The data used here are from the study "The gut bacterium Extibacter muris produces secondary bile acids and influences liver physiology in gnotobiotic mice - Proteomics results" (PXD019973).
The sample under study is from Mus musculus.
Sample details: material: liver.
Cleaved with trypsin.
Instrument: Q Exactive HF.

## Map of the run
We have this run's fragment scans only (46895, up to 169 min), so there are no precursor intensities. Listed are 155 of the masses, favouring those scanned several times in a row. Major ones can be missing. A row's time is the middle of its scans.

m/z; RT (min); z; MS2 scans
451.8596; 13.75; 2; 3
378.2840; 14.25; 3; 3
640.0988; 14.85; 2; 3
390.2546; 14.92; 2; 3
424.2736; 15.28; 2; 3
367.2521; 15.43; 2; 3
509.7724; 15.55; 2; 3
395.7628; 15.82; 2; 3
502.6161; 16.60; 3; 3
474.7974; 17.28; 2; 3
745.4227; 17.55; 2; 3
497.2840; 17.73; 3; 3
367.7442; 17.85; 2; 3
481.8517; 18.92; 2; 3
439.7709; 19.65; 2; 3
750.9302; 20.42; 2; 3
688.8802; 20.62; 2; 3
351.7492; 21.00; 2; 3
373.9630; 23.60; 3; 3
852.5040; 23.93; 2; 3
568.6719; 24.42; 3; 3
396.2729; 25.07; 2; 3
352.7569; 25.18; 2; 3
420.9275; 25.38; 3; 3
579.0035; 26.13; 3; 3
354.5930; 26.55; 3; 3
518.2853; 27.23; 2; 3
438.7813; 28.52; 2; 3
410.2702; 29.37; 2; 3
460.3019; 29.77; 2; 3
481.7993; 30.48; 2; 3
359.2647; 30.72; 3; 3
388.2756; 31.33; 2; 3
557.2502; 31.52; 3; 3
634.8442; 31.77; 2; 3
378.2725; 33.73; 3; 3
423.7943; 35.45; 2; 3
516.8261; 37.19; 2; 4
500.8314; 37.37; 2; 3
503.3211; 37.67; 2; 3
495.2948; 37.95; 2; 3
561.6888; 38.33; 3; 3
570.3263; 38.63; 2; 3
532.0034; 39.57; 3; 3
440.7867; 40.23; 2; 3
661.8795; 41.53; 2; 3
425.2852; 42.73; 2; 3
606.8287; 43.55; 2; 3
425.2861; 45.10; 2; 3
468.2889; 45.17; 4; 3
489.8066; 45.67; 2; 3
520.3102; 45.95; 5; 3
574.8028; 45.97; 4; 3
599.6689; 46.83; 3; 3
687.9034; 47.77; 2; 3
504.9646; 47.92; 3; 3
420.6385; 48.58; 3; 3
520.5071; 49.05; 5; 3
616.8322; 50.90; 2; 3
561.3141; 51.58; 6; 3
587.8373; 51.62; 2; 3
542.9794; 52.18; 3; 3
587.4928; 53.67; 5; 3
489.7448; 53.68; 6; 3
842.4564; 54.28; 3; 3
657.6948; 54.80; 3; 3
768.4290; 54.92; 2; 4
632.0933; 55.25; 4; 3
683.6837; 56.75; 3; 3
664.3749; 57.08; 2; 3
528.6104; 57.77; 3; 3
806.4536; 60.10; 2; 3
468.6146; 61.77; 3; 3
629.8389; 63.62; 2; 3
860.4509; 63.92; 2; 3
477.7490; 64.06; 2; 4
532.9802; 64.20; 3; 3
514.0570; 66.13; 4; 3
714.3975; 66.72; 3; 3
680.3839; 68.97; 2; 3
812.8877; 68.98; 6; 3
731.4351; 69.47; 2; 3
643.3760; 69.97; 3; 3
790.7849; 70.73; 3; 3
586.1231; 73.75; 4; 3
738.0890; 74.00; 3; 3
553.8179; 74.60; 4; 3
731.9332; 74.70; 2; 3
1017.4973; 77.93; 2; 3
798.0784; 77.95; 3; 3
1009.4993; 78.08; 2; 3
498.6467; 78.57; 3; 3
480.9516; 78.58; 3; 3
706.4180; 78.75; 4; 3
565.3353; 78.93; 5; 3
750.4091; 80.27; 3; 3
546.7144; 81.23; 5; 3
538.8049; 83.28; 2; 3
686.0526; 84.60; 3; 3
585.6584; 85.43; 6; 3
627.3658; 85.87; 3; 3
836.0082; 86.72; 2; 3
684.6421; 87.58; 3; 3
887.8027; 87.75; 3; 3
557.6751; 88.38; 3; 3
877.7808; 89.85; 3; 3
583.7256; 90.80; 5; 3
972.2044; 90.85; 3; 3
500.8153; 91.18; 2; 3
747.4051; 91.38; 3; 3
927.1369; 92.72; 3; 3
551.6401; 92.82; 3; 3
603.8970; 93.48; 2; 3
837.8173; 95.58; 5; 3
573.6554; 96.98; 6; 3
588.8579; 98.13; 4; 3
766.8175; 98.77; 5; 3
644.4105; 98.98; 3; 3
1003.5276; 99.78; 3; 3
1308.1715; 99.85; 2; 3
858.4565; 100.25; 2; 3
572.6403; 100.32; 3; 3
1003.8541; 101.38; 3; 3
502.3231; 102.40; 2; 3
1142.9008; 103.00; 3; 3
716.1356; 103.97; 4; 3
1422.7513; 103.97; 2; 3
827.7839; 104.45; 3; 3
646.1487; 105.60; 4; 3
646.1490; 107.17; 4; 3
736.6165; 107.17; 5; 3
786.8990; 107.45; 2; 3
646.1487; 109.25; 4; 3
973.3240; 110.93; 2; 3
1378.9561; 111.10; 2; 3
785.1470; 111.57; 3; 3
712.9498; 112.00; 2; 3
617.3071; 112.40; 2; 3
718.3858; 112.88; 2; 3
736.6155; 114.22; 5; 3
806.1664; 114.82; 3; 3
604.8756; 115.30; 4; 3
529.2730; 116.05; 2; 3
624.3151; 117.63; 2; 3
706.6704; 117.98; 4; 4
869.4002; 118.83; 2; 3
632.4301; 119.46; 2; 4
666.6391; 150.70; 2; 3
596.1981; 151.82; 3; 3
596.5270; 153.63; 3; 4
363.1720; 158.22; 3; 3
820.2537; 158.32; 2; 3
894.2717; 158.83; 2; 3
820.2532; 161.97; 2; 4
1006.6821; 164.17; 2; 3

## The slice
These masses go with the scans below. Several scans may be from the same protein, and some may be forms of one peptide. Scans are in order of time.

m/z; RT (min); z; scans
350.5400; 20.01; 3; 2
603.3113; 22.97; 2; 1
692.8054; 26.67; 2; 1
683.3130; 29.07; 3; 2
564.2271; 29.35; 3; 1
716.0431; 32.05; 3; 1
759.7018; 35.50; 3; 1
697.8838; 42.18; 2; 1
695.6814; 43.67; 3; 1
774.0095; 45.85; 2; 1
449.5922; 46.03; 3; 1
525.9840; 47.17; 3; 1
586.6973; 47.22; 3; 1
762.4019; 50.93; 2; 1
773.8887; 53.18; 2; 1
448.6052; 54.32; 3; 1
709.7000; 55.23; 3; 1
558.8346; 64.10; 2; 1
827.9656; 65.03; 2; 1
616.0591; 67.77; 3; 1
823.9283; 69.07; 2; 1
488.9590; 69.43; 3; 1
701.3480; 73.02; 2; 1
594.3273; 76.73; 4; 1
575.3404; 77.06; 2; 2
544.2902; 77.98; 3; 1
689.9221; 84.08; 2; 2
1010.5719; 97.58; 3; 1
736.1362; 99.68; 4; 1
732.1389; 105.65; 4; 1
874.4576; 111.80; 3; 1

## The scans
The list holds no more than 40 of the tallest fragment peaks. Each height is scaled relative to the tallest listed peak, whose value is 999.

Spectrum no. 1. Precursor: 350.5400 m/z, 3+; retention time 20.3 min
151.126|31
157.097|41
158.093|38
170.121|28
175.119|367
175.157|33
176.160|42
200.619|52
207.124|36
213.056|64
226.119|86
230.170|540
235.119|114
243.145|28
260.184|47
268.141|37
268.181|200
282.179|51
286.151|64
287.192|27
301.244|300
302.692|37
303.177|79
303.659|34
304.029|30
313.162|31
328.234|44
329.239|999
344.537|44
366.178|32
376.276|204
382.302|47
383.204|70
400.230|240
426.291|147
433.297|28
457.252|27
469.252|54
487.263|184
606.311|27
Candidates:
1) (+229.16)-VPHSPQR (confident)
From: 3-hydroxyanthranilate 3,4-dioxygenase (Haao, Q78JT3)
What each peak is:
* 175.119 = y1
* 303.177 = y2
* 400.230 = y3
* 200.619 = y3(2+)
* 487.263 = y4
* 329.239 = b1
* 426.291 = b2
* 282.179 = b3(2+)
* 158.093 = y1-17
* 286.151 = y2-17
* 383.204 = y3-17
* 469.252 = y4-18
* 606.311 = y5-18
* 303.659 = y5-18(2+)
* 301.244 = a1
* 344.537 = p-18(3+)
* 207.124 = internal PH-28
* 226.119 = internal PQ
* 235.119 = internal PH
* 230.170 = intact tag

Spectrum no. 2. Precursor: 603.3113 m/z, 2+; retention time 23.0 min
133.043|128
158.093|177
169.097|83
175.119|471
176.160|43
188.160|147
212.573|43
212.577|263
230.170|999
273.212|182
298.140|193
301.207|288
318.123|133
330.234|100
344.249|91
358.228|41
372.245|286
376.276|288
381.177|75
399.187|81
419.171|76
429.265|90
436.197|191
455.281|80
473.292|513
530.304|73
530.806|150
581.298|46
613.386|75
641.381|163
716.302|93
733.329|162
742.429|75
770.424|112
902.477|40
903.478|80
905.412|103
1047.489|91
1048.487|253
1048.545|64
Candidates:
1) (+229.16)-AATPAETC(+57.02)R (confident)
From: Leucine-rich repeat flightless-interacting protein 1 (Lrrfip1, Q3UZ39)
What each peak is:
* 175.119 = y1
* 436.197 = y3
* 733.329 = y6
* 905.412 = y8
* 301.207 = b1
* 372.245 = b2
* 473.292 = b3
* 641.381 = b5
* 770.424 = b6
* 158.093 = y1-17
* 318.123 = y2-17
* 419.171 = y3-17
* 716.302 = y6-17
* 455.281 = b3-18
* 273.212 = a1
* 344.249 = a2
* 613.386 = a5
* 742.429 = a6
* 169.097 = internal PA
* 298.140 = internal PAE
* 399.187 = internal TPAE
* 133.043 = imm. C(cam)
* 230.170 = intact tag

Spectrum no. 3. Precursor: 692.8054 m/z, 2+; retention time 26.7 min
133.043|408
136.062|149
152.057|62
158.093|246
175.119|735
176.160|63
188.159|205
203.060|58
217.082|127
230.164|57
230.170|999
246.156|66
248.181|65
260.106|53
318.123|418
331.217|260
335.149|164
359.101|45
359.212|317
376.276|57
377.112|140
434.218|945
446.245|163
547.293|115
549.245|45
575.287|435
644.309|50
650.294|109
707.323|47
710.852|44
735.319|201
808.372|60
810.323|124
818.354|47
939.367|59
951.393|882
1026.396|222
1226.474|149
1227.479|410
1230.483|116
Candidates:
1) (+229.16)-ESEC(+57.02)TDVC(+57.02)R (confident)
From: Solute carrier organic anion transporter family member 1A1 (Slco1a1, Q9QXZ6)
What each peak is:
* 175.119 = y1
* 335.149 = y2
* 434.218 = y3
* 549.245 = y4
* 650.294 = y5
* 810.323 = y6
* 939.367 = y7
* 1026.396 = y8
* 359.212 = b1
* 446.245 = b2
* 575.287 = b3
* 735.319 = b4
* 951.393 = b6
* 158.093 = y1-17
* 318.123 = y2-17
* 818.354 = b5-18
* 331.217 = a1
* 547.293 = a3
* 707.323 = a4
* 217.082 = internal SE
* 260.106 = internal VC(+57.02)
* 359.101 = internal SEC(+57.02)-18
* 377.112 = internal SEC(+57.02)
* 133.043 = imm. C(cam)
* 230.170 = intact tag

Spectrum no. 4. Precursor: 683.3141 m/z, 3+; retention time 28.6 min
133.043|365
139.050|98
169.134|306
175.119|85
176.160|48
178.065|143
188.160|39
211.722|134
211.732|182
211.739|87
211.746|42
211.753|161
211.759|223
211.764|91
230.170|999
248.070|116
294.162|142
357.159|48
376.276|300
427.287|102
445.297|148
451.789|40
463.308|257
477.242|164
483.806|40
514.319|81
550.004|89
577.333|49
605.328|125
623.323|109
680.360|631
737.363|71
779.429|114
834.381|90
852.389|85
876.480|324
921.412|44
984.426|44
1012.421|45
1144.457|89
Candidates:
1) K(+229.16)SC(+57.02)C(+57.02)SC(+57.02)C(+57.02)PVGC(+57.02)SK(+229.16) (probable)
From: Metallothionein-1 (Mt1, P02802)
What each peak is:
* 376.276 = y1
* 463.308 = y2
* 680.360 = y4
* 779.429 = y5
* 876.480 = y6
* 445.297 = b2
* 605.328 = b3
* 852.389 = b5
* 1012.421 = b6
* 427.287 = b2-18
* 294.162 = b3-18(2+)
* 834.381 = b5-18
* 577.333 = a3
* 984.426 = a6
* 357.159 = internal C(+57.02)PV
* 133.043 = imm. C(cam)
* 230.170 = intact tag

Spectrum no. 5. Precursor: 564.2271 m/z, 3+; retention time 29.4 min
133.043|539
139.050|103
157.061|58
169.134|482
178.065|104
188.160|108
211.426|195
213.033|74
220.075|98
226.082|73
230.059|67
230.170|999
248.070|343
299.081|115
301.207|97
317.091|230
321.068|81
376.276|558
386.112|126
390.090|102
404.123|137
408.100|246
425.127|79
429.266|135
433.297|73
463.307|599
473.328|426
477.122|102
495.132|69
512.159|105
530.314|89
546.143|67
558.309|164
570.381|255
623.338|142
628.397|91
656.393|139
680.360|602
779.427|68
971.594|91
Compared with scan 4, this peptide measures about 357.26 Da lighter. Recurring here: that scan's y1, y2, y4 and y5. Shifted by that mass: that scan's b3 to 248.070 (b2 here), b5 to 495.132 (b4 here).
Candidates:
1) SC(+57.02)C(+57.02)SC(+57.02)C(+57.02)PVGC(+57.02)SK(+229.16) (confident)
From: Metallothionein-1 (Mt1, P02802)
What each peak is:
* 376.276 = y1
* 463.307 = y2
* 623.338 = y3
* 680.360 = y4
* 779.427 = y5
* 248.070 = b2
* 408.100 = b3
* 495.132 = b4
* 230.059 = b2-18
* 390.090 = b3-18
* 477.122 = b4-18
* 220.075 = a2
* 133.043 = imm. C(cam)
* 230.170 = intact tag

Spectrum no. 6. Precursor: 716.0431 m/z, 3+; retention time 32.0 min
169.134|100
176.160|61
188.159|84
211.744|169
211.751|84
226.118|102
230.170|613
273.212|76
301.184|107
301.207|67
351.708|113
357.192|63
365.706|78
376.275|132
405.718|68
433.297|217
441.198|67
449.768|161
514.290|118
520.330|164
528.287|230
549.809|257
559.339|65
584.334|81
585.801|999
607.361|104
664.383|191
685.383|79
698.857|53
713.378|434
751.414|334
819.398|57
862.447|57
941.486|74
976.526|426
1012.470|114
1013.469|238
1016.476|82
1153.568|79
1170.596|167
Candidates:
1) (+229.16)-AGSREPVEDPQSGSSGK(+229.16) (confident)
From: Leucine-rich repeat flightless-interacting protein 1 (Lrrfip1, Q3UZ39)
What each peak is:
* 376.275 = y1
* 433.297 = y2
* 520.330 = y3
* 607.361 = y4
* 664.383 = y5
* 751.414 = y6
* 976.526 = y8
* 301.207 = b1
* 301.184 = b4(2+)
* 365.706 = b5(2+)
* 528.287 = b8(2+)
* 1170.596 = b9
* 585.801 = b9(2+)
* 862.447 = y7-17
* 584.334 = b4-17
* 713.378 = b5-17
* 357.192 = b5-17(2+)
* 405.718 = b6-17(2+)
* 1153.568 = b9-17
* 273.212 = a1
* 226.118 = internal PQ
* 441.198 = internal PVED
* 230.170 = intact tag

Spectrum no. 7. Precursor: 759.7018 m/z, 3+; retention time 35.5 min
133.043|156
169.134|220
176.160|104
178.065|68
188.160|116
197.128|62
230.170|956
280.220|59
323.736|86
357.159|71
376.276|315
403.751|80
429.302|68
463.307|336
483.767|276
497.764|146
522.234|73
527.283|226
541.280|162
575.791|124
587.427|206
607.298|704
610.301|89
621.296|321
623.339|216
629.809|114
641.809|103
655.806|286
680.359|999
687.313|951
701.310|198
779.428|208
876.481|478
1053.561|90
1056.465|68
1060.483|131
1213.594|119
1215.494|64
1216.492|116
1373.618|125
Compared with scan 4, the neutral mass is about 229.16 Da heavier. Shared peaks include scan 4's y1, y2, y4, y5 and y6.
Candidates:
1) (+229.16)-K(+229.16)SC(+57.02)C(+57.02)SC(+57.02)C(+57.02)PVGC(+57.02)SK(+229.16) (confident)
From: Metallothionein-1 (Mt1, P02802)
What each peak is:
* 376.276 = y1
* 463.307 = y2
* 623.339 = y3
* 680.359 = y4
* 779.428 = y5
* 876.481 = y6
* 587.427 = b1
* 497.764 = b4(2+)
* 541.280 = b5(2+)
* 621.296 = b6(2+)
* 701.310 = b7(2+)
* 357.159 = internal C(+57.02)PV
* 133.043 = imm. C(cam)
* 230.170 = intact tag

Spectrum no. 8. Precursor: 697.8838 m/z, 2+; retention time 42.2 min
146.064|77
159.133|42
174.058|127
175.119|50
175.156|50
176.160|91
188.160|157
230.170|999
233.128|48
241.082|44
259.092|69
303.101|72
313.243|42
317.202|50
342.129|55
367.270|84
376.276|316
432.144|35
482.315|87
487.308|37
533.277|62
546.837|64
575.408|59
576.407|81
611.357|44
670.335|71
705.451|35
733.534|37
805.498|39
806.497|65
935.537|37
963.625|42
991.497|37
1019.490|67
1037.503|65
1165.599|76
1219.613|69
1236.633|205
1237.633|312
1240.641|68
Candidates:
1) (+42.01)-MEETEK(+229.16)K(+229.16) (confident)
From: Solute carrier organic anion transporter family member 1A1 (Slco1a1, Q9QXZ6)
What each peak is:
* 376.276 = y1
* 733.534 = y2
* 963.625 = y4
* 482.315 = y4(2+)
* 546.837 = y5(2+)
* 611.357 = y6(2+)
* 174.058 = b1
* 303.101 = b2
* 432.144 = b3
* 1019.490 = b6
* 146.064 = a1
* 991.497 = a6
* 230.170 = intact tag

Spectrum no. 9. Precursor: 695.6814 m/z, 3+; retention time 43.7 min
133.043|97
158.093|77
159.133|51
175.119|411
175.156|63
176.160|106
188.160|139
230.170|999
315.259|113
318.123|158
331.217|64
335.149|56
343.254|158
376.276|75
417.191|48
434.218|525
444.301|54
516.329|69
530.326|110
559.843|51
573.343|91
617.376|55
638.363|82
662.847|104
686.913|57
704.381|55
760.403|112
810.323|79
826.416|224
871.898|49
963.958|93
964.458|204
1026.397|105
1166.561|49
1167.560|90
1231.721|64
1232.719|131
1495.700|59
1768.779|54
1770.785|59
Relative to scan 3, this peptide measures about 700.43 Da heavier. Recurring here: that scan's y1, y2, y3, y6 and y8.
Candidates:
1) (+229.16)-LTEK(+229.16)ESEC(+57.02)TDVC(+57.02)R (confident)
From: Solute carrier organic anion transporter family member 1A1 (Slco1a1, Q9QXZ6)
What each peak is:
* 175.119 = y1
* 335.149 = y2
* 434.218 = y3
* 810.323 = y6
* 1026.397 = y8
* 871.898 = y12(2+)
* 343.254 = b1
* 444.301 = b2
* 573.343 = b3
* 530.326 = b5(2+)
* 638.363 = b7(2+)
* 826.416 = b10(2+)
* 158.093 = y1-17
* 318.123 = y2-17
* 417.191 = y3-17
* 315.259 = a1
* 133.043 = imm. C(cam)
* 230.170 = intact tag

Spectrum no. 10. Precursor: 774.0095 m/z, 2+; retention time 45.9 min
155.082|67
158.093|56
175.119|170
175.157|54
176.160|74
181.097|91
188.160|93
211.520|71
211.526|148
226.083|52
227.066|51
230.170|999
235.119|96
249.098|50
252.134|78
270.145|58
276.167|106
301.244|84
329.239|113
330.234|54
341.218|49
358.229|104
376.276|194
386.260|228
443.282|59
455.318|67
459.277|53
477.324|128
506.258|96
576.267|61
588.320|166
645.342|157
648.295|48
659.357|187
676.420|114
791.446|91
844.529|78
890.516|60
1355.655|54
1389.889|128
Candidates:
1) (+229.16)-QK(+229.16)EILTK(+229.16) (probable)
From: Apolipoprotein C-I (Apoc1, P34928)
What each peak is:
* 376.276 = y1
* 477.324 = y2
* 358.229 = b1
* 844.529 = b3
* 330.234 = a1
* 230.170 = intact tag

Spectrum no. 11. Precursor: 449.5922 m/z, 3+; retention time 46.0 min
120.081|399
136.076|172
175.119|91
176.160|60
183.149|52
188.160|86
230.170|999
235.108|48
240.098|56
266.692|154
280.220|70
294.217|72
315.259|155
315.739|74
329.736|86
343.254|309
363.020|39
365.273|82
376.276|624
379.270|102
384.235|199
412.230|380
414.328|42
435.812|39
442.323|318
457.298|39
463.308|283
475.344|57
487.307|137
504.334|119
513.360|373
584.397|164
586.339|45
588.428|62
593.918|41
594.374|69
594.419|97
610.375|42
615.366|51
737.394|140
Candidates:
1) RPSAPIDFSK(+229.16) (likely)
From: LRP chaperone MESD (Mesd, Q9ERE7), if the peptide is right
What each peak is:
* 376.276 = y1
* 463.308 = y2
* 610.375 = y3
* 412.230 = b4
* 737.394 = b7
* 384.235 = a4
* 120.081 = imm. F
* 230.170 = intact tag

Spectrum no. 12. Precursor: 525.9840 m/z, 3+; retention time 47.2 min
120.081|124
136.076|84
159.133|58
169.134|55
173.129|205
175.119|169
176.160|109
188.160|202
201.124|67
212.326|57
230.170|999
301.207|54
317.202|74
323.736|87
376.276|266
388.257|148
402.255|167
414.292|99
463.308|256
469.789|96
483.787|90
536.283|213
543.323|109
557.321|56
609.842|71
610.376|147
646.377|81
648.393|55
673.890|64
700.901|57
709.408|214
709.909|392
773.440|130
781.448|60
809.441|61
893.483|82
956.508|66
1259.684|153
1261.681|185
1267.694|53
Candidates:
1) (+229.16)-SK(+229.16)EYFSK(+229.16) (confident)
From: Peroxiredoxin-1 (Prdx1, P35700) (or a close relative)
What each peak is:
* 376.276 = y1
* 463.308 = y2
* 610.376 = y3
* 773.440 = y4
* 317.202 = b1
* 402.255 = b3(2+)
* 483.787 = b4(2+)
* 557.321 = b5(2+)
* 120.081 = imm. F
* 136.076 = imm. Y
* 230.170 = intact tag

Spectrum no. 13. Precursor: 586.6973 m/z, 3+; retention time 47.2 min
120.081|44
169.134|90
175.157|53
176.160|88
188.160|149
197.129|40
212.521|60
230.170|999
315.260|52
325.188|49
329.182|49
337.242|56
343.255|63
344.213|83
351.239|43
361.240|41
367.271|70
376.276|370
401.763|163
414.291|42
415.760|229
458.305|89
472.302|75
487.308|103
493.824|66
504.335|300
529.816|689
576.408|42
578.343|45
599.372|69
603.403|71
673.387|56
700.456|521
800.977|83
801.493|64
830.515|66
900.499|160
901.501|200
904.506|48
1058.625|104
Candidates:
1) (+229.16)-NK(+229.16)ELDPVQK(+229.16) (confident)
From: ATP synthase peripheral stalk subunit F6, mitochondrial (Atp5pf, P97450)
What each peak is:
* 376.276 = y1
* 504.335 = y2
* 603.403 = y3
* 700.456 = y4
* 344.213 = b1
* 351.239 = b2(2+)
* 830.515 = b3
* 415.760 = b3(2+)
* 472.302 = b4(2+)
* 1058.625 = b5
* 529.816 = b5(2+)
* 578.343 = b6(2+)
* 487.308 = y2-17
* 169.134 = internal PV-28
* 197.129 = internal PV
* 325.188 = internal PVQ
* 230.170 = intact tag

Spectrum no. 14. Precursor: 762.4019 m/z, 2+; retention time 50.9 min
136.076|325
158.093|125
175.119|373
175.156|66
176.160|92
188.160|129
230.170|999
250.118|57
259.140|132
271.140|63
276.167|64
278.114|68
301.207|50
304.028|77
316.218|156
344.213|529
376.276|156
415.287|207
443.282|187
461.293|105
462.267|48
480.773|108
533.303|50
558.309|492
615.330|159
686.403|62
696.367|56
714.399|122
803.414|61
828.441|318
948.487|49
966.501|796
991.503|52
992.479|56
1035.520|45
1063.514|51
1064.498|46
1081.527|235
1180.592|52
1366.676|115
Candidates:
1) (+229.16)-NVN(+0.98)GVNYASVTR (confident)
From: Cathepsin Z (Ctsz, Q9WUU7)
What each peak is:
* 175.119 = y1
* 276.167 = y2
* 462.267 = y4
* 533.303 = y5
* 696.367 = y6
* 966.501 = y9
* 1081.527 = y10
* 1180.592 = y11
* 344.213 = b1
* 443.282 = b2
* 558.309 = b3
* 615.330 = b4
* 714.399 = b5
* 828.441 = b6
* 991.503 = b7
* 158.093 = y1-17
* 259.140 = y2-17
* 948.487 = y9-18
* 1063.514 = y10-18
* 1064.498 = y10-17
* 316.218 = a1
* 415.287 = a2
* 686.403 = a5
* 250.118 = internal NY-28
* 271.140 = internal GVN
* 278.114 = internal NY
* 136.076 = imm. Y
* 230.170 = intact tag

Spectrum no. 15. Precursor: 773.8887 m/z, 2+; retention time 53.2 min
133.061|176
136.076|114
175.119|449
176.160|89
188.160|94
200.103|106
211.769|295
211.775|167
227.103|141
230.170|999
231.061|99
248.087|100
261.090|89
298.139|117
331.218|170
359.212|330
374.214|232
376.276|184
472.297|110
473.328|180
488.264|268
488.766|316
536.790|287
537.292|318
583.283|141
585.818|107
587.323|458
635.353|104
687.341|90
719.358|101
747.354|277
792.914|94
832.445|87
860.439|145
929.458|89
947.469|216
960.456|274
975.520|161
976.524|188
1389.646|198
Candidates:
1) (+229.16)-EIDC(+57.02)LSPEAQR (confident)
From: Leucine-rich repeat flightless-interacting protein 1 (Lrrfip1, Q3UZ39)
What each peak is:
* 175.119 = y1
* 374.214 = y3
* 687.341 = y6
* 960.456 = y8
* 359.212 = b1
* 472.297 = b2
* 587.323 = b3
* 747.354 = b4
* 860.439 = b5
* 947.469 = b6
* 583.283 = y5-17
* 929.458 = b6-18
* 331.218 = a1
* 719.358 = a4
* 832.445 = a5
* 298.139 = internal PEA
* 230.170 = intact tag

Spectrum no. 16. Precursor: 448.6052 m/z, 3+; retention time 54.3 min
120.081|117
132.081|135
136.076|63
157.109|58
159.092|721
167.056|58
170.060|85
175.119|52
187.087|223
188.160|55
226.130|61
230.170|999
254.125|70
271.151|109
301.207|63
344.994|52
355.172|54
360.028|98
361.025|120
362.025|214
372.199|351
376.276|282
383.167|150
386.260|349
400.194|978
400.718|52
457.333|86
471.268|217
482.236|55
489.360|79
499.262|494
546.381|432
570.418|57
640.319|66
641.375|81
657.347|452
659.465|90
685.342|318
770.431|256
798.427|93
Candidates:
1) RNEVWLVK(+229.16)A (confident)
From: Heme-binding protein 1 (Hebp1, Q9R257)
What each peak is:
* 546.381 = y3
* 659.465 = y4
* 271.151 = b2
* 400.194 = b3
* 499.262 = b4
* 685.342 = b5
* 798.427 = b6
* 254.125 = b2-17
* 383.167 = b3-17
* 482.236 = b4-17
* 372.199 = a3
* 471.268 = a4
* 657.347 = a5
* 770.431 = a6
* 457.333 = internal VK(+229.16)
* 570.418 = internal LVK(+229.16)
* 159.092 = imm. W
* 230.170 = intact tag

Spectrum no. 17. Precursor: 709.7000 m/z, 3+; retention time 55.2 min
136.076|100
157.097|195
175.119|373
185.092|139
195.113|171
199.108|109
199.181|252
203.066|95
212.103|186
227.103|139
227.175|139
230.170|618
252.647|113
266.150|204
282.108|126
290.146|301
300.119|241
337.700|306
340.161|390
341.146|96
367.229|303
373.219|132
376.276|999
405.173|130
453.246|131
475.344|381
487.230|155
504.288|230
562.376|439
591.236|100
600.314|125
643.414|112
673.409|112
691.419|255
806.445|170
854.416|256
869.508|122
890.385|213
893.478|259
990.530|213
Candidates:
1) IPNQFQGSPPAPSDESVK(+229.16) (confident)
From: Heme-binding protein 1 (Hebp1, Q9R257)
What each peak is:
* 376.276 = y1
* 475.344 = y2
* 562.376 = y3
* 691.419 = y4
* 806.445 = y5
* 893.478 = y6
* 990.530 = y7
* 453.246 = b4
* 600.314 = b5
* 673.409 = y4-18
* 337.700 = y4-17(2+)
* 854.416 = b8-18
* 266.150 = internal PPA
* 282.108 = internal PSD-18
* 300.119 = internal PSD
* 340.161 = internal PNQ
* 487.230 = internal PNQF
* 230.170 = intact tag

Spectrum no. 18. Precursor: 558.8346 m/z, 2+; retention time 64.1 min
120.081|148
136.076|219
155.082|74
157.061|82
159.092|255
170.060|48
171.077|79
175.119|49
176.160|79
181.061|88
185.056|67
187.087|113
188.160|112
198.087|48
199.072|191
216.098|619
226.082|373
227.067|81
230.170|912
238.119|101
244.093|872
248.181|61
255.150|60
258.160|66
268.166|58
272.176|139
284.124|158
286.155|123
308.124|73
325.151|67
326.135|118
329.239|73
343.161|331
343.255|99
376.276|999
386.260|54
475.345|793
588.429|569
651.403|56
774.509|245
Candidates:
1) NEVWLVK(+229.16) (confident)
From: Heme-binding protein 1 (Hebp1, Q9R257)
What each peak is:
* 376.276 = y1
* 475.345 = y2
* 588.429 = y3
* 774.509 = y4
* 244.093 = b2
* 343.161 = b3
* 226.082 = b2-18
* 227.067 = b2-17
* 325.151 = b3-18
* 326.135 = b3-17
* 216.098 = a2
* 258.160 = internal VW-28
* 286.155 = internal VW
* 159.092 = imm. W
* 230.170 = intact tag

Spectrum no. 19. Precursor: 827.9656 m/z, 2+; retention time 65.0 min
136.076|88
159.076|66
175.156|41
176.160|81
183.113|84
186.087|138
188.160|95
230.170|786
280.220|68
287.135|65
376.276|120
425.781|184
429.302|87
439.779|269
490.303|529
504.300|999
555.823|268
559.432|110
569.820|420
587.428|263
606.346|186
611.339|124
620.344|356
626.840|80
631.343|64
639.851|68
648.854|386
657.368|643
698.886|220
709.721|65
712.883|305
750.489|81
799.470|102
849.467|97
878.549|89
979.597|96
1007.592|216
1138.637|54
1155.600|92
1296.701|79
Candidates:
1) (+229.16)-K(+229.16)YQEMTGQVL (confident)
From: Thyroid hormone-inducible hepatic protein (Thrsp, Q62264)
What each peak is:
* 587.428 = b1
* 750.489 = b2
* 878.549 = b3
* 1007.592 = b4
* 1138.637 = b5
* 569.820 = b5(2+)
* 620.344 = b6(2+)
* 1296.701 = b7
* 648.854 = b7(2+)
* 712.883 = b8(2+)
* 611.339 = b6-18(2+)
* 639.851 = b7-18(2+)
* 559.432 = a1
* 979.597 = a4
* 287.135 = internal TGQ
* 136.076 = imm. Y
* 230.170 = intact tag

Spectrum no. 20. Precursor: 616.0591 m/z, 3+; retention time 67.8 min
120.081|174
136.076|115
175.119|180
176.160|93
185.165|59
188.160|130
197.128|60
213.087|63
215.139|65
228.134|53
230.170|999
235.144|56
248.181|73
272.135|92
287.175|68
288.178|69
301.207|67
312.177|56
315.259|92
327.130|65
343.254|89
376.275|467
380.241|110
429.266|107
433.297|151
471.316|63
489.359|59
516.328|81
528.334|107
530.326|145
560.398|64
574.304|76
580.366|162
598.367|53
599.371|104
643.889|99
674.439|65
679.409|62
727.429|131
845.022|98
Candidates:
1) (+229.16)-ITK(+229.16)EELNALK(+229.16) (confident)
From: Leucine-rich repeat flightless-interacting protein 1 (Lrrfip1, Q3UZ39)
What each peak is:
* 376.275 = y1
* 489.359 = y2
* 560.398 = y3
* 674.439 = y4
* 343.254 = b1
* 530.326 = b5(2+)
* 643.889 = b7(2+)
* 679.409 = b8(2+)
* 727.429 = b9-17(2+)
* 315.259 = a1
* 230.170 = intact tag

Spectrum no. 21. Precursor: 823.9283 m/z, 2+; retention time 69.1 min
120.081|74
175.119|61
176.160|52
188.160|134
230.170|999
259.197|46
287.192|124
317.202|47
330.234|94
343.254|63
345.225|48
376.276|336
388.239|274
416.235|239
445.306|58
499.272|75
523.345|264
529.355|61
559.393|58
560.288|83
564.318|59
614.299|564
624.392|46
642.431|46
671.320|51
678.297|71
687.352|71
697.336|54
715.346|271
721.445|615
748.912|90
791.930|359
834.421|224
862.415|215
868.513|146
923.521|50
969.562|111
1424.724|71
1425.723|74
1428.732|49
Candidates:
1) (+229.16)-GEM(+15.99)DTFPTFK(+229.16) (confident)
From: ATP synthase peripheral stalk subunit F6, mitochondrial (Atp5pf, P97450)
What each peak is:
* 376.276 = y1
* 523.345 = y2
* 624.392 = y3
* 721.445 = y4
* 868.513 = y5
* 969.562 = y6
* 287.192 = b1
* 416.235 = b2
* 678.297 = b4
* 499.272 = b3-64
* 614.299 = b4-64
* 715.346 = b5-64
* 862.415 = b6-64
* 259.197 = a1
* 388.239 = a2
* 791.930 = p-64(2+)
* 120.081 = imm. F
* 230.170 = intact tag

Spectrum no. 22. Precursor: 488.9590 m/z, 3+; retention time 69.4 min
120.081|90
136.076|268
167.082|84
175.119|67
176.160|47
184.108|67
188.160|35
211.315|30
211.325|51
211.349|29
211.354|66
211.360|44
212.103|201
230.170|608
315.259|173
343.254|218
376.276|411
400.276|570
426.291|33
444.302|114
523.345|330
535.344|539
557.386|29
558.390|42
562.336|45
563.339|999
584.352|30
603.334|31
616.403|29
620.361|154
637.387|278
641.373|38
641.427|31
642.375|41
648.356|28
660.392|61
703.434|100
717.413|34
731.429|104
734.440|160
Candidates:
1) (+229.16)-IGYPAPNFK(+229.16) (confident)
From: Peroxiredoxin-1 (Prdx1, P35700)
What each peak is:
* 376.276 = y1
* 523.345 = y2
* 637.387 = y3
* 734.440 = y4
* 343.254 = b1
* 400.276 = b2
* 563.339 = b3
* 660.392 = b4
* 731.429 = b5
* 620.361 = y3-17
* 717.413 = y4-17
* 642.375 = b4-18
* 315.259 = a1
* 535.344 = a3
* 703.434 = a5
* 184.108 = internal PN-28
* 212.103 = internal PN
* 120.081 = imm. F
* 136.076 = imm. Y
* 230.170 = intact tag

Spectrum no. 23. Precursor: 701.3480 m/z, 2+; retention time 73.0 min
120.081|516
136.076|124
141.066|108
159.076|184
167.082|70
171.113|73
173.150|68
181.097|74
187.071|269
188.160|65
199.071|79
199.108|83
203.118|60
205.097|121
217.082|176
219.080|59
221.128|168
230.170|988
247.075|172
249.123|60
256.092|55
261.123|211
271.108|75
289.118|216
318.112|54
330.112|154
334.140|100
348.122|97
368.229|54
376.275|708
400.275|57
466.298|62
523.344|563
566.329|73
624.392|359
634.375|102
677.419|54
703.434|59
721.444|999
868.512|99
Relative to scan 21, the neutral mass is about 245.16 Da lighter. The peaks in common include scan 21's y1, y2, y3, y4 and y5.
Candidates:
1) GEMDTFPTFK(+229.16) (confident)
From: ATP synthase peripheral stalk subunit F6, mitochondrial (Atp5pf, P97450)
What each peak is:
* 376.275 = y1
* 523.344 = y2
* 624.392 = y3
* 721.444 = y4
* 868.512 = y5
* 187.071 = b2
* 318.112 = b3
* 703.434 = y4-18
* 159.076 = a2
* 171.113 = internal PT-28
* 181.097 = internal PT-18
* 199.071 = internal DT-18
* 199.108 = internal PT
* 217.082 = internal DT
* 219.080 = internal MD-28
* 221.128 = internal TF-28
* 247.075 = internal MD
* 249.123 = internal TF
* 330.112 = internal MDT-18
* 348.122 = internal MDT
* 120.081 = imm. F
* 230.170 = intact tag

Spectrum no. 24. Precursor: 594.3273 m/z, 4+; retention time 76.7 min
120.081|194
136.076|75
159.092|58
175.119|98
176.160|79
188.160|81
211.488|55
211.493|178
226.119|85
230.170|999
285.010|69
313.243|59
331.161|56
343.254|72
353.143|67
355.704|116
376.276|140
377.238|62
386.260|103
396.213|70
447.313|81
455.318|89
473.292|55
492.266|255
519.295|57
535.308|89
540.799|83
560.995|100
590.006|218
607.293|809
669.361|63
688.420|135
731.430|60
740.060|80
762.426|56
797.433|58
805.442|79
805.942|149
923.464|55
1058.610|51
Candidates:
1) (+229.16)-FDDPK(+229.16)FEVIDK(+229.16)PQS, carrying a sodium ion in place of a proton (+21.982 Da) at an undetermined site (possible)
From: ATP synthase peripheral stalk subunit F6, mitochondrial (Atp5pf, P97450), if the peptide is right
What each peak is:
* 331.161 = y3
* 688.420 = y4
* 519.295 = y7(2+)
* 590.006 = y11(3+)
* 377.238 = b1
* 492.266 = b2
* 607.293 = b3
* 669.361 = b7(2+)
* 731.430 = internal PK(+229.16)FE
* 120.081 = imm. F
* 230.170 = intact tag

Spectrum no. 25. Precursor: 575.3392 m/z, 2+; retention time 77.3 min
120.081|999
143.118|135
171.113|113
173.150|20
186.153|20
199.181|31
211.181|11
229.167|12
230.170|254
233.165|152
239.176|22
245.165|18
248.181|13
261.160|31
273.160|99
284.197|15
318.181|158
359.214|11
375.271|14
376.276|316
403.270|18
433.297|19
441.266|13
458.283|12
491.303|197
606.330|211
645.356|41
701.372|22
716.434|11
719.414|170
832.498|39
Candidates:
1) GLFIIDDK(+229.16) (confident)
From: Peroxiredoxin-1 (Prdx1, P35700) (or a close relative)
What each peak is:
* 376.276 = y1
* 491.303 = y2
* 606.330 = y3
* 719.414 = y4
* 832.498 = y5
* 171.113 = b2
* 318.181 = b3
* 143.118 = a2
* 233.165 = internal LF-28
* 261.160 = internal LF
* 120.081 = imm. F
* 230.170 = intact tag

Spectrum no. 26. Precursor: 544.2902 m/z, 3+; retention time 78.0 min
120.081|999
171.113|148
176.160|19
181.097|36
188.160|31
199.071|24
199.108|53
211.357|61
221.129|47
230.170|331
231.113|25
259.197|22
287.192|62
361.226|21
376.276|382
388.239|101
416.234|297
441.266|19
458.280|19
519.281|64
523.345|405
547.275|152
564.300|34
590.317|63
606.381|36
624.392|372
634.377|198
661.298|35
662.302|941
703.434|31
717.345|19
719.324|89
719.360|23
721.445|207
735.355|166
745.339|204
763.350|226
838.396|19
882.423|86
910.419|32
Compared with scan 23, this peptide measures about 229.17 Da heavier. Shared peaks include that scan's y1, y2, y3 and y4. Moved by the same mass: that scan's b2 to 416.234, b3 to 547.275.
Candidates:
1) (+229.16)-GEMDTFPTFK(+229.16) (confident)
From: ATP synthase peripheral stalk subunit F6, mitochondrial (Atp5pf, P97450)
What each peak is:
* 376.276 = y1
* 523.345 = y2
* 624.392 = y3
* 721.445 = y4
* 361.226 = y4(2+)
* 287.192 = b1
* 416.234 = b2
* 547.275 = b3
* 662.302 = b4
* 763.350 = b5
* 910.419 = b6
* 606.381 = y3-18
* 703.434 = y4-18
* 745.339 = b5-18
* 259.197 = a1
* 388.239 = a2
* 519.281 = a3
* 735.355 = a5
* 882.423 = a6
* 171.113 = internal PT-28
* 181.097 = internal PT-18
* 199.108 = internal PT
* 120.081 = imm. F
* 230.170 = intact tag

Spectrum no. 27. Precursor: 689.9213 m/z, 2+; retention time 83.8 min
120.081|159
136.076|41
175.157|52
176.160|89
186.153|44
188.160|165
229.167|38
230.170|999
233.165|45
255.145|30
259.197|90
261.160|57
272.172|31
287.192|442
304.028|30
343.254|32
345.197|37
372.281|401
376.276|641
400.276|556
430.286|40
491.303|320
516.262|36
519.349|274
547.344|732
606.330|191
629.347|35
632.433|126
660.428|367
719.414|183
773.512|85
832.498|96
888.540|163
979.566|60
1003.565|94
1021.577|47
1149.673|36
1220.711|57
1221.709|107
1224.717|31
Against scan 25, this peptide measures about 229.16 Da heavier. Shared peaks include scan 25's y1, y2, y3, y4 and y5. Shifted by that mass: that scan's b2 to 400.276, b3 to 547.344.
Candidates:
1) (+229.16)-GLFIIDDK(+229.16) (confident)
From: Peroxiredoxin-1 (Prdx1, P35700) (or a close relative)
What each peak is:
* 376.276 = y1
* 491.303 = y2
* 606.330 = y3
* 719.414 = y4
* 832.498 = y5
* 979.566 = y6
* 287.192 = b1
* 400.276 = b2
* 547.344 = b3
* 660.428 = b4
* 773.512 = b5
* 888.540 = b6
* 1003.565 = b7
* 259.197 = a1
* 372.281 = a2
* 519.349 = a3
* 632.433 = a4
* 233.165 = internal LF-28
* 261.160 = internal LF
* 120.081 = imm. F
* 230.170 = intact tag

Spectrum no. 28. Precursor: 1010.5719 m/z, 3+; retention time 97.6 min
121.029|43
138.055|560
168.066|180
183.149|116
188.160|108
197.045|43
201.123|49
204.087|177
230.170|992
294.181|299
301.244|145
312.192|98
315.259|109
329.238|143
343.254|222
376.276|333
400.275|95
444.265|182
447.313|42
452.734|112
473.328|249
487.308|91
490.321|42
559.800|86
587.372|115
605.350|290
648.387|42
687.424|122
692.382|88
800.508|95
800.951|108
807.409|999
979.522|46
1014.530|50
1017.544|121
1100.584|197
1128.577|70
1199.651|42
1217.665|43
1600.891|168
Candidates:
1) (+229.16)-LFDSDPITVVLPEEVSK(+229.16)DNPK(+229.16) (confident)
From: Clusterin (Clu, Q06890)
What each peak is:
* 376.276 = y1
* 473.328 = y2
* 587.372 = y3
* 1600.891 = y10
* 800.951 = y10(2+)
* 343.254 = b1
* 490.321 = b2
* 605.350 = b3
* 692.382 = b4
* 807.409 = b5
* 1017.544 = b7
* 1217.665 = b9
* 1100.584 = b8-18
* 1199.651 = b9-18
* 315.259 = a1
* 201.123 = internal TV
* 294.181 = internal PIT-18
* 312.192 = internal PIT
* 230.170 = intact tag

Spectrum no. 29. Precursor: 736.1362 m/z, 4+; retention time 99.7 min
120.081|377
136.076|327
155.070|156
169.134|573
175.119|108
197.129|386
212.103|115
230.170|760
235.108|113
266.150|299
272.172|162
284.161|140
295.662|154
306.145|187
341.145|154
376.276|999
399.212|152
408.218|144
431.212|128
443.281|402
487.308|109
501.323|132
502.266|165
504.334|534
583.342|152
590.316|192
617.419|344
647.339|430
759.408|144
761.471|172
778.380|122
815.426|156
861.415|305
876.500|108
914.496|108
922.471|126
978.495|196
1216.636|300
Candidates:
1) (+229.16)-GVGM(+15.99)GMTVPVSFAVFPNEDGSLQK(+229.16) (probable)
From: a variant or close relative of Heme-binding protein 1 (Hebp1, Q9R257)
What each peak is:
* 376.276 = y1
* 504.334 = y2
* 617.419 = y3
* 761.471 = y5
* 876.500 = y6
* 1216.636 = y9
* 443.281 = b3
* 590.316 = b4
* 647.339 = b5
* 778.380 = b6
* 978.495 = b8
* 487.308 = y2-17
* 583.342 = b5-64
* 815.426 = b7-64
* 861.415 = b7-18
* 914.496 = b8-64
* 169.134 = internal VP-28
* 197.129 = internal VP
* 212.103 = internal PN
* 235.108 = internal SF
* 266.150 = internal PVS-18
* 284.161 = internal PVS
* 306.145 = internal SFA
* 341.145 = internal PNE
* 502.266 = internal PVSFA
* 120.081 = imm. F
* 230.170 = intact tag

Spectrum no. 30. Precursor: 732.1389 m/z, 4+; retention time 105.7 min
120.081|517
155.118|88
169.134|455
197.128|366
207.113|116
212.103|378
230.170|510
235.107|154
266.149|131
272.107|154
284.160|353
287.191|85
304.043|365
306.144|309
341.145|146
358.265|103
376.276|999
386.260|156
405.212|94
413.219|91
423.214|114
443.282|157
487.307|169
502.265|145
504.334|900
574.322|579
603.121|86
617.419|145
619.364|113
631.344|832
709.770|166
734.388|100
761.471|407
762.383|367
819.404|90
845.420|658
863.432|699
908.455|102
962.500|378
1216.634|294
Compared with scan 29, the neutral mass is about 15.99 Da lighter. The peaks in common include scan 29's b3, y1, y2, y3, y5 and y9. Moved by the same mass: scan 29's b4 to 574.322, b5 to 631.344, b6 to 762.383, b8 to 962.500.
Candidates:
1) (+229.16)-GVGMGMTVPVSFAVFPNEDGSLQK(+229.16) (confident)
From: a variant or close relative of Heme-binding protein 1 (Hebp1, Q9R257)
What each peak is:
* 376.276 = y1
* 504.334 = y2
* 617.419 = y3
* 761.471 = y5
* 1216.634 = y9
* 287.191 = b1
* 386.260 = b2
* 443.282 = b3
* 574.322 = b4
* 631.344 = b5
* 762.383 = b6
* 863.432 = b7
* 962.500 = b8
* 487.307 = y2-17
* 845.420 = b7-18
* 358.265 = a2
* 734.388 = a6
* 169.134 = internal VP-28
* 197.128 = internal VP
* 207.113 = internal SF-28
* 212.103 = internal PN
* 235.107 = internal SF
* 266.149 = internal PVS-18
* 284.160 = internal PVS
* 306.144 = internal SFA
* 341.145 = internal PNE
* 405.212 = internal VSFA
* 502.265 = internal PVSFA
* 120.081 = imm. F
* 230.170 = intact tag

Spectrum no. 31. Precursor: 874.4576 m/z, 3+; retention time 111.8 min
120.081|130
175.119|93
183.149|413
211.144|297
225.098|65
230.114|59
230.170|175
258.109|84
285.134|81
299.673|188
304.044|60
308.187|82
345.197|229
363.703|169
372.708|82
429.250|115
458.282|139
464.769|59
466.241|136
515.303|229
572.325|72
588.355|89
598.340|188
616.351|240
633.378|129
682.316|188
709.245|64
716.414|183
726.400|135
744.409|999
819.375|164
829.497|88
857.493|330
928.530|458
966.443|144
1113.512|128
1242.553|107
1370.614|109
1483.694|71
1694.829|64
Candidates:
1) (+229.16)-DLGTQLAPIIQEFFHSEQYR (confident)
From: 3-hydroxyanthranilate 3,4-dioxygenase (Haao, Q78JT3)
What each peak is:
* 175.119 = y1
* 466.241 = y3
* 682.316 = y5
* 819.375 = y6
* 966.443 = y7
* 1113.512 = y8
* 1242.553 = y9
* 1370.614 = y10
* 1483.694 = y11
* 345.197 = b1
* 458.282 = b2
* 515.303 = b3
* 616.351 = b4
* 744.409 = b5
* 857.493 = b6
* 928.530 = b7
* 598.340 = b4-18
* 726.400 = b5-18
* 588.355 = a4
* 716.414 = a5
* 829.497 = a6
* 183.149 = internal PI-28
* 211.144 = internal PI
* 225.098 = internal HS
* 230.114 = internal TQ
* 258.109 = internal QE
* 285.134 = internal FH
* 120.081 = imm. F
* 230.170 = intact tag

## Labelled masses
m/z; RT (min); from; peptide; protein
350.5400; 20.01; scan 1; (+229.16)-VPHSPQR; Haao
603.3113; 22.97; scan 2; (+229.16)-AATPAETC(+57.02)R; Lrrfip1
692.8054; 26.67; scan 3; (+229.16)-ESEC(+57.02)TDVC(+57.02)R; Slco1a1
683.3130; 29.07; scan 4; K(+229.16)SC(+57.02)C(+57.02)SC(+57.02)C(+57.02)PVGC(+57.02)SK(+229.16); Mt1
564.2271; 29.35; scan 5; SC(+57.02)C(+57.02)SC(+57.02)C(+57.02)PVGC(+57.02)SK(+229.16); Mt1
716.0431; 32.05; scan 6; (+229.16)-AGSREPVEDPQSGSSGK(+229.16); Lrrfip1
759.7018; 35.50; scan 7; (+229.16)-K(+229.16)SC(+57.02)C(+57.02)SC(+57.02)C(+57.02)PVGC(+57.02)SK(+229.16); Mt1
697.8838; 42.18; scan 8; (+42.01)-MEETEK(+229.16)K(+229.16); Slco1a1
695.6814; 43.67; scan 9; (+229.16)-LTEK(+229.16)ESEC(+57.02)TDVC(+57.02)R; Slco1a1
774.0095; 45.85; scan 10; (+229.16)-QK(+229.16)EILTK(+229.16); Apoc1
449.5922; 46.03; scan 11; RPSAPIDFSK(+229.16) (uncertain); Mesd, if the peptide is right
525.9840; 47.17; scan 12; (+229.16)-SK(+229.16)EYFSK(+229.16); Prdx1 (or a close relative)
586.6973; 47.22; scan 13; (+229.16)-NK(+229.16)ELDPVQK(+229.16); Atp5pf
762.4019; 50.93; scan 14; (+229.16)-NVN(+0.98)GVNYASVTR; Ctsz
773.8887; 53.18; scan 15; (+229.16)-EIDC(+57.02)LSPEAQR; Lrrfip1
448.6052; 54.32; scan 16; RNEVWLVK(+229.16)A; Hebp1
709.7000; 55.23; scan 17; IPNQFQGSPPAPSDESVK(+229.16); Hebp1
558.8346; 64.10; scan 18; NEVWLVK(+229.16); Hebp1
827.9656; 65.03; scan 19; (+229.16)-K(+229.16)YQEMTGQVL; Thrsp
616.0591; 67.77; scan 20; (+229.16)-ITK(+229.16)EELNALK(+229.16); Lrrfip1
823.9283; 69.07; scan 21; (+229.16)-GEM(+15.99)DTFPTFK(+229.16); Atp5pf
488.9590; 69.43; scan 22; (+229.16)-IGYPAPNFK(+229.16); Prdx1
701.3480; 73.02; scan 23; GEMDTFPTFK(+229.16); Atp5pf
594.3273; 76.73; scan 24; (+229.16)-FDDPK(+229.16)FEVIDK(+229.16)PQS with a sodium ion in place of a proton (+21.982 Da) (unlocalised) (only a guess); Atp5pf, if the peptide is right
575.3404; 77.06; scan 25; GLFIIDDK(+229.16); Prdx1 (or a close relative)
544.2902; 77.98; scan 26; (+229.16)-GEMDTFPTFK(+229.16); Atp5pf
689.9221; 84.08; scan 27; (+229.16)-GLFIIDDK(+229.16); Prdx1 (or a close relative)
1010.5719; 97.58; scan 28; (+229.16)-LFDSDPITVVLPEEVSK(+229.16)DNPK(+229.16); Clu
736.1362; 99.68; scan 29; (+229.16)-GVGM(+15.99)GMTVPVSFAVFPNEDGSLQK(+229.16); a variant or close relative of Hebp1
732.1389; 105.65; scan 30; (+229.16)-GVGMGMTVPVSFAVFPNEDGSLQK(+229.16); a variant or close relative of Hebp1
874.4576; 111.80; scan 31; (+229.16)-DLGTQLAPIIQEFFHSEQYR; Haao

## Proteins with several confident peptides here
- Scans 1 and 31: 2 peptides of 3-hydroxyanthranilate 3,4-dioxygenase (Haao, Q78JT3). These scans cover residues 89-95 and 136-155 of its 286 residues.
- Scans 2, 6, 15 and 20: 4 peptides of Leucine-rich repeat flightless-interacting protein 1 (Lrrfip1, Q3UZ39). These scans cover residues 11-21, 224-233, 564-572 and 612-628 of its 729 residues.
- Scans 3, 8 and 9: 3 peptides of Solute carrier organic anion transporter family member 1A1 (Slco1a1, Q9QXZ6). These scans cover residues 1-7 and 644-656 of its 670 residues.
- Scans 4, 5 and 7: 2 peptides of Metallothionein-1 (Mt1, P02802). These scans cover residues 31-43 of its 61 residues.
- Scans 12, 22, 25 and 27: 3 peptides of Peroxiredoxin-1 (Prdx1, P35700). These scans cover residues 8-16, 129-136 and 191-197 of its 199 residues. 2 of the peptides could also come from a close relative.
- Scans 13, 21, 23 and 26: 2 peptides of ATP synthase peripheral stalk subunit F6, mitochondrial (Atp5pf, P97450). These scans cover residues 33-41 and 85-94 of its 108 residues. Scan 24 may belong here too.
- Scans 16, 17, 18, 29 and 30: 4 peptides of Heme-binding protein 1 (Hebp1, Q9R257) or of its close relatives.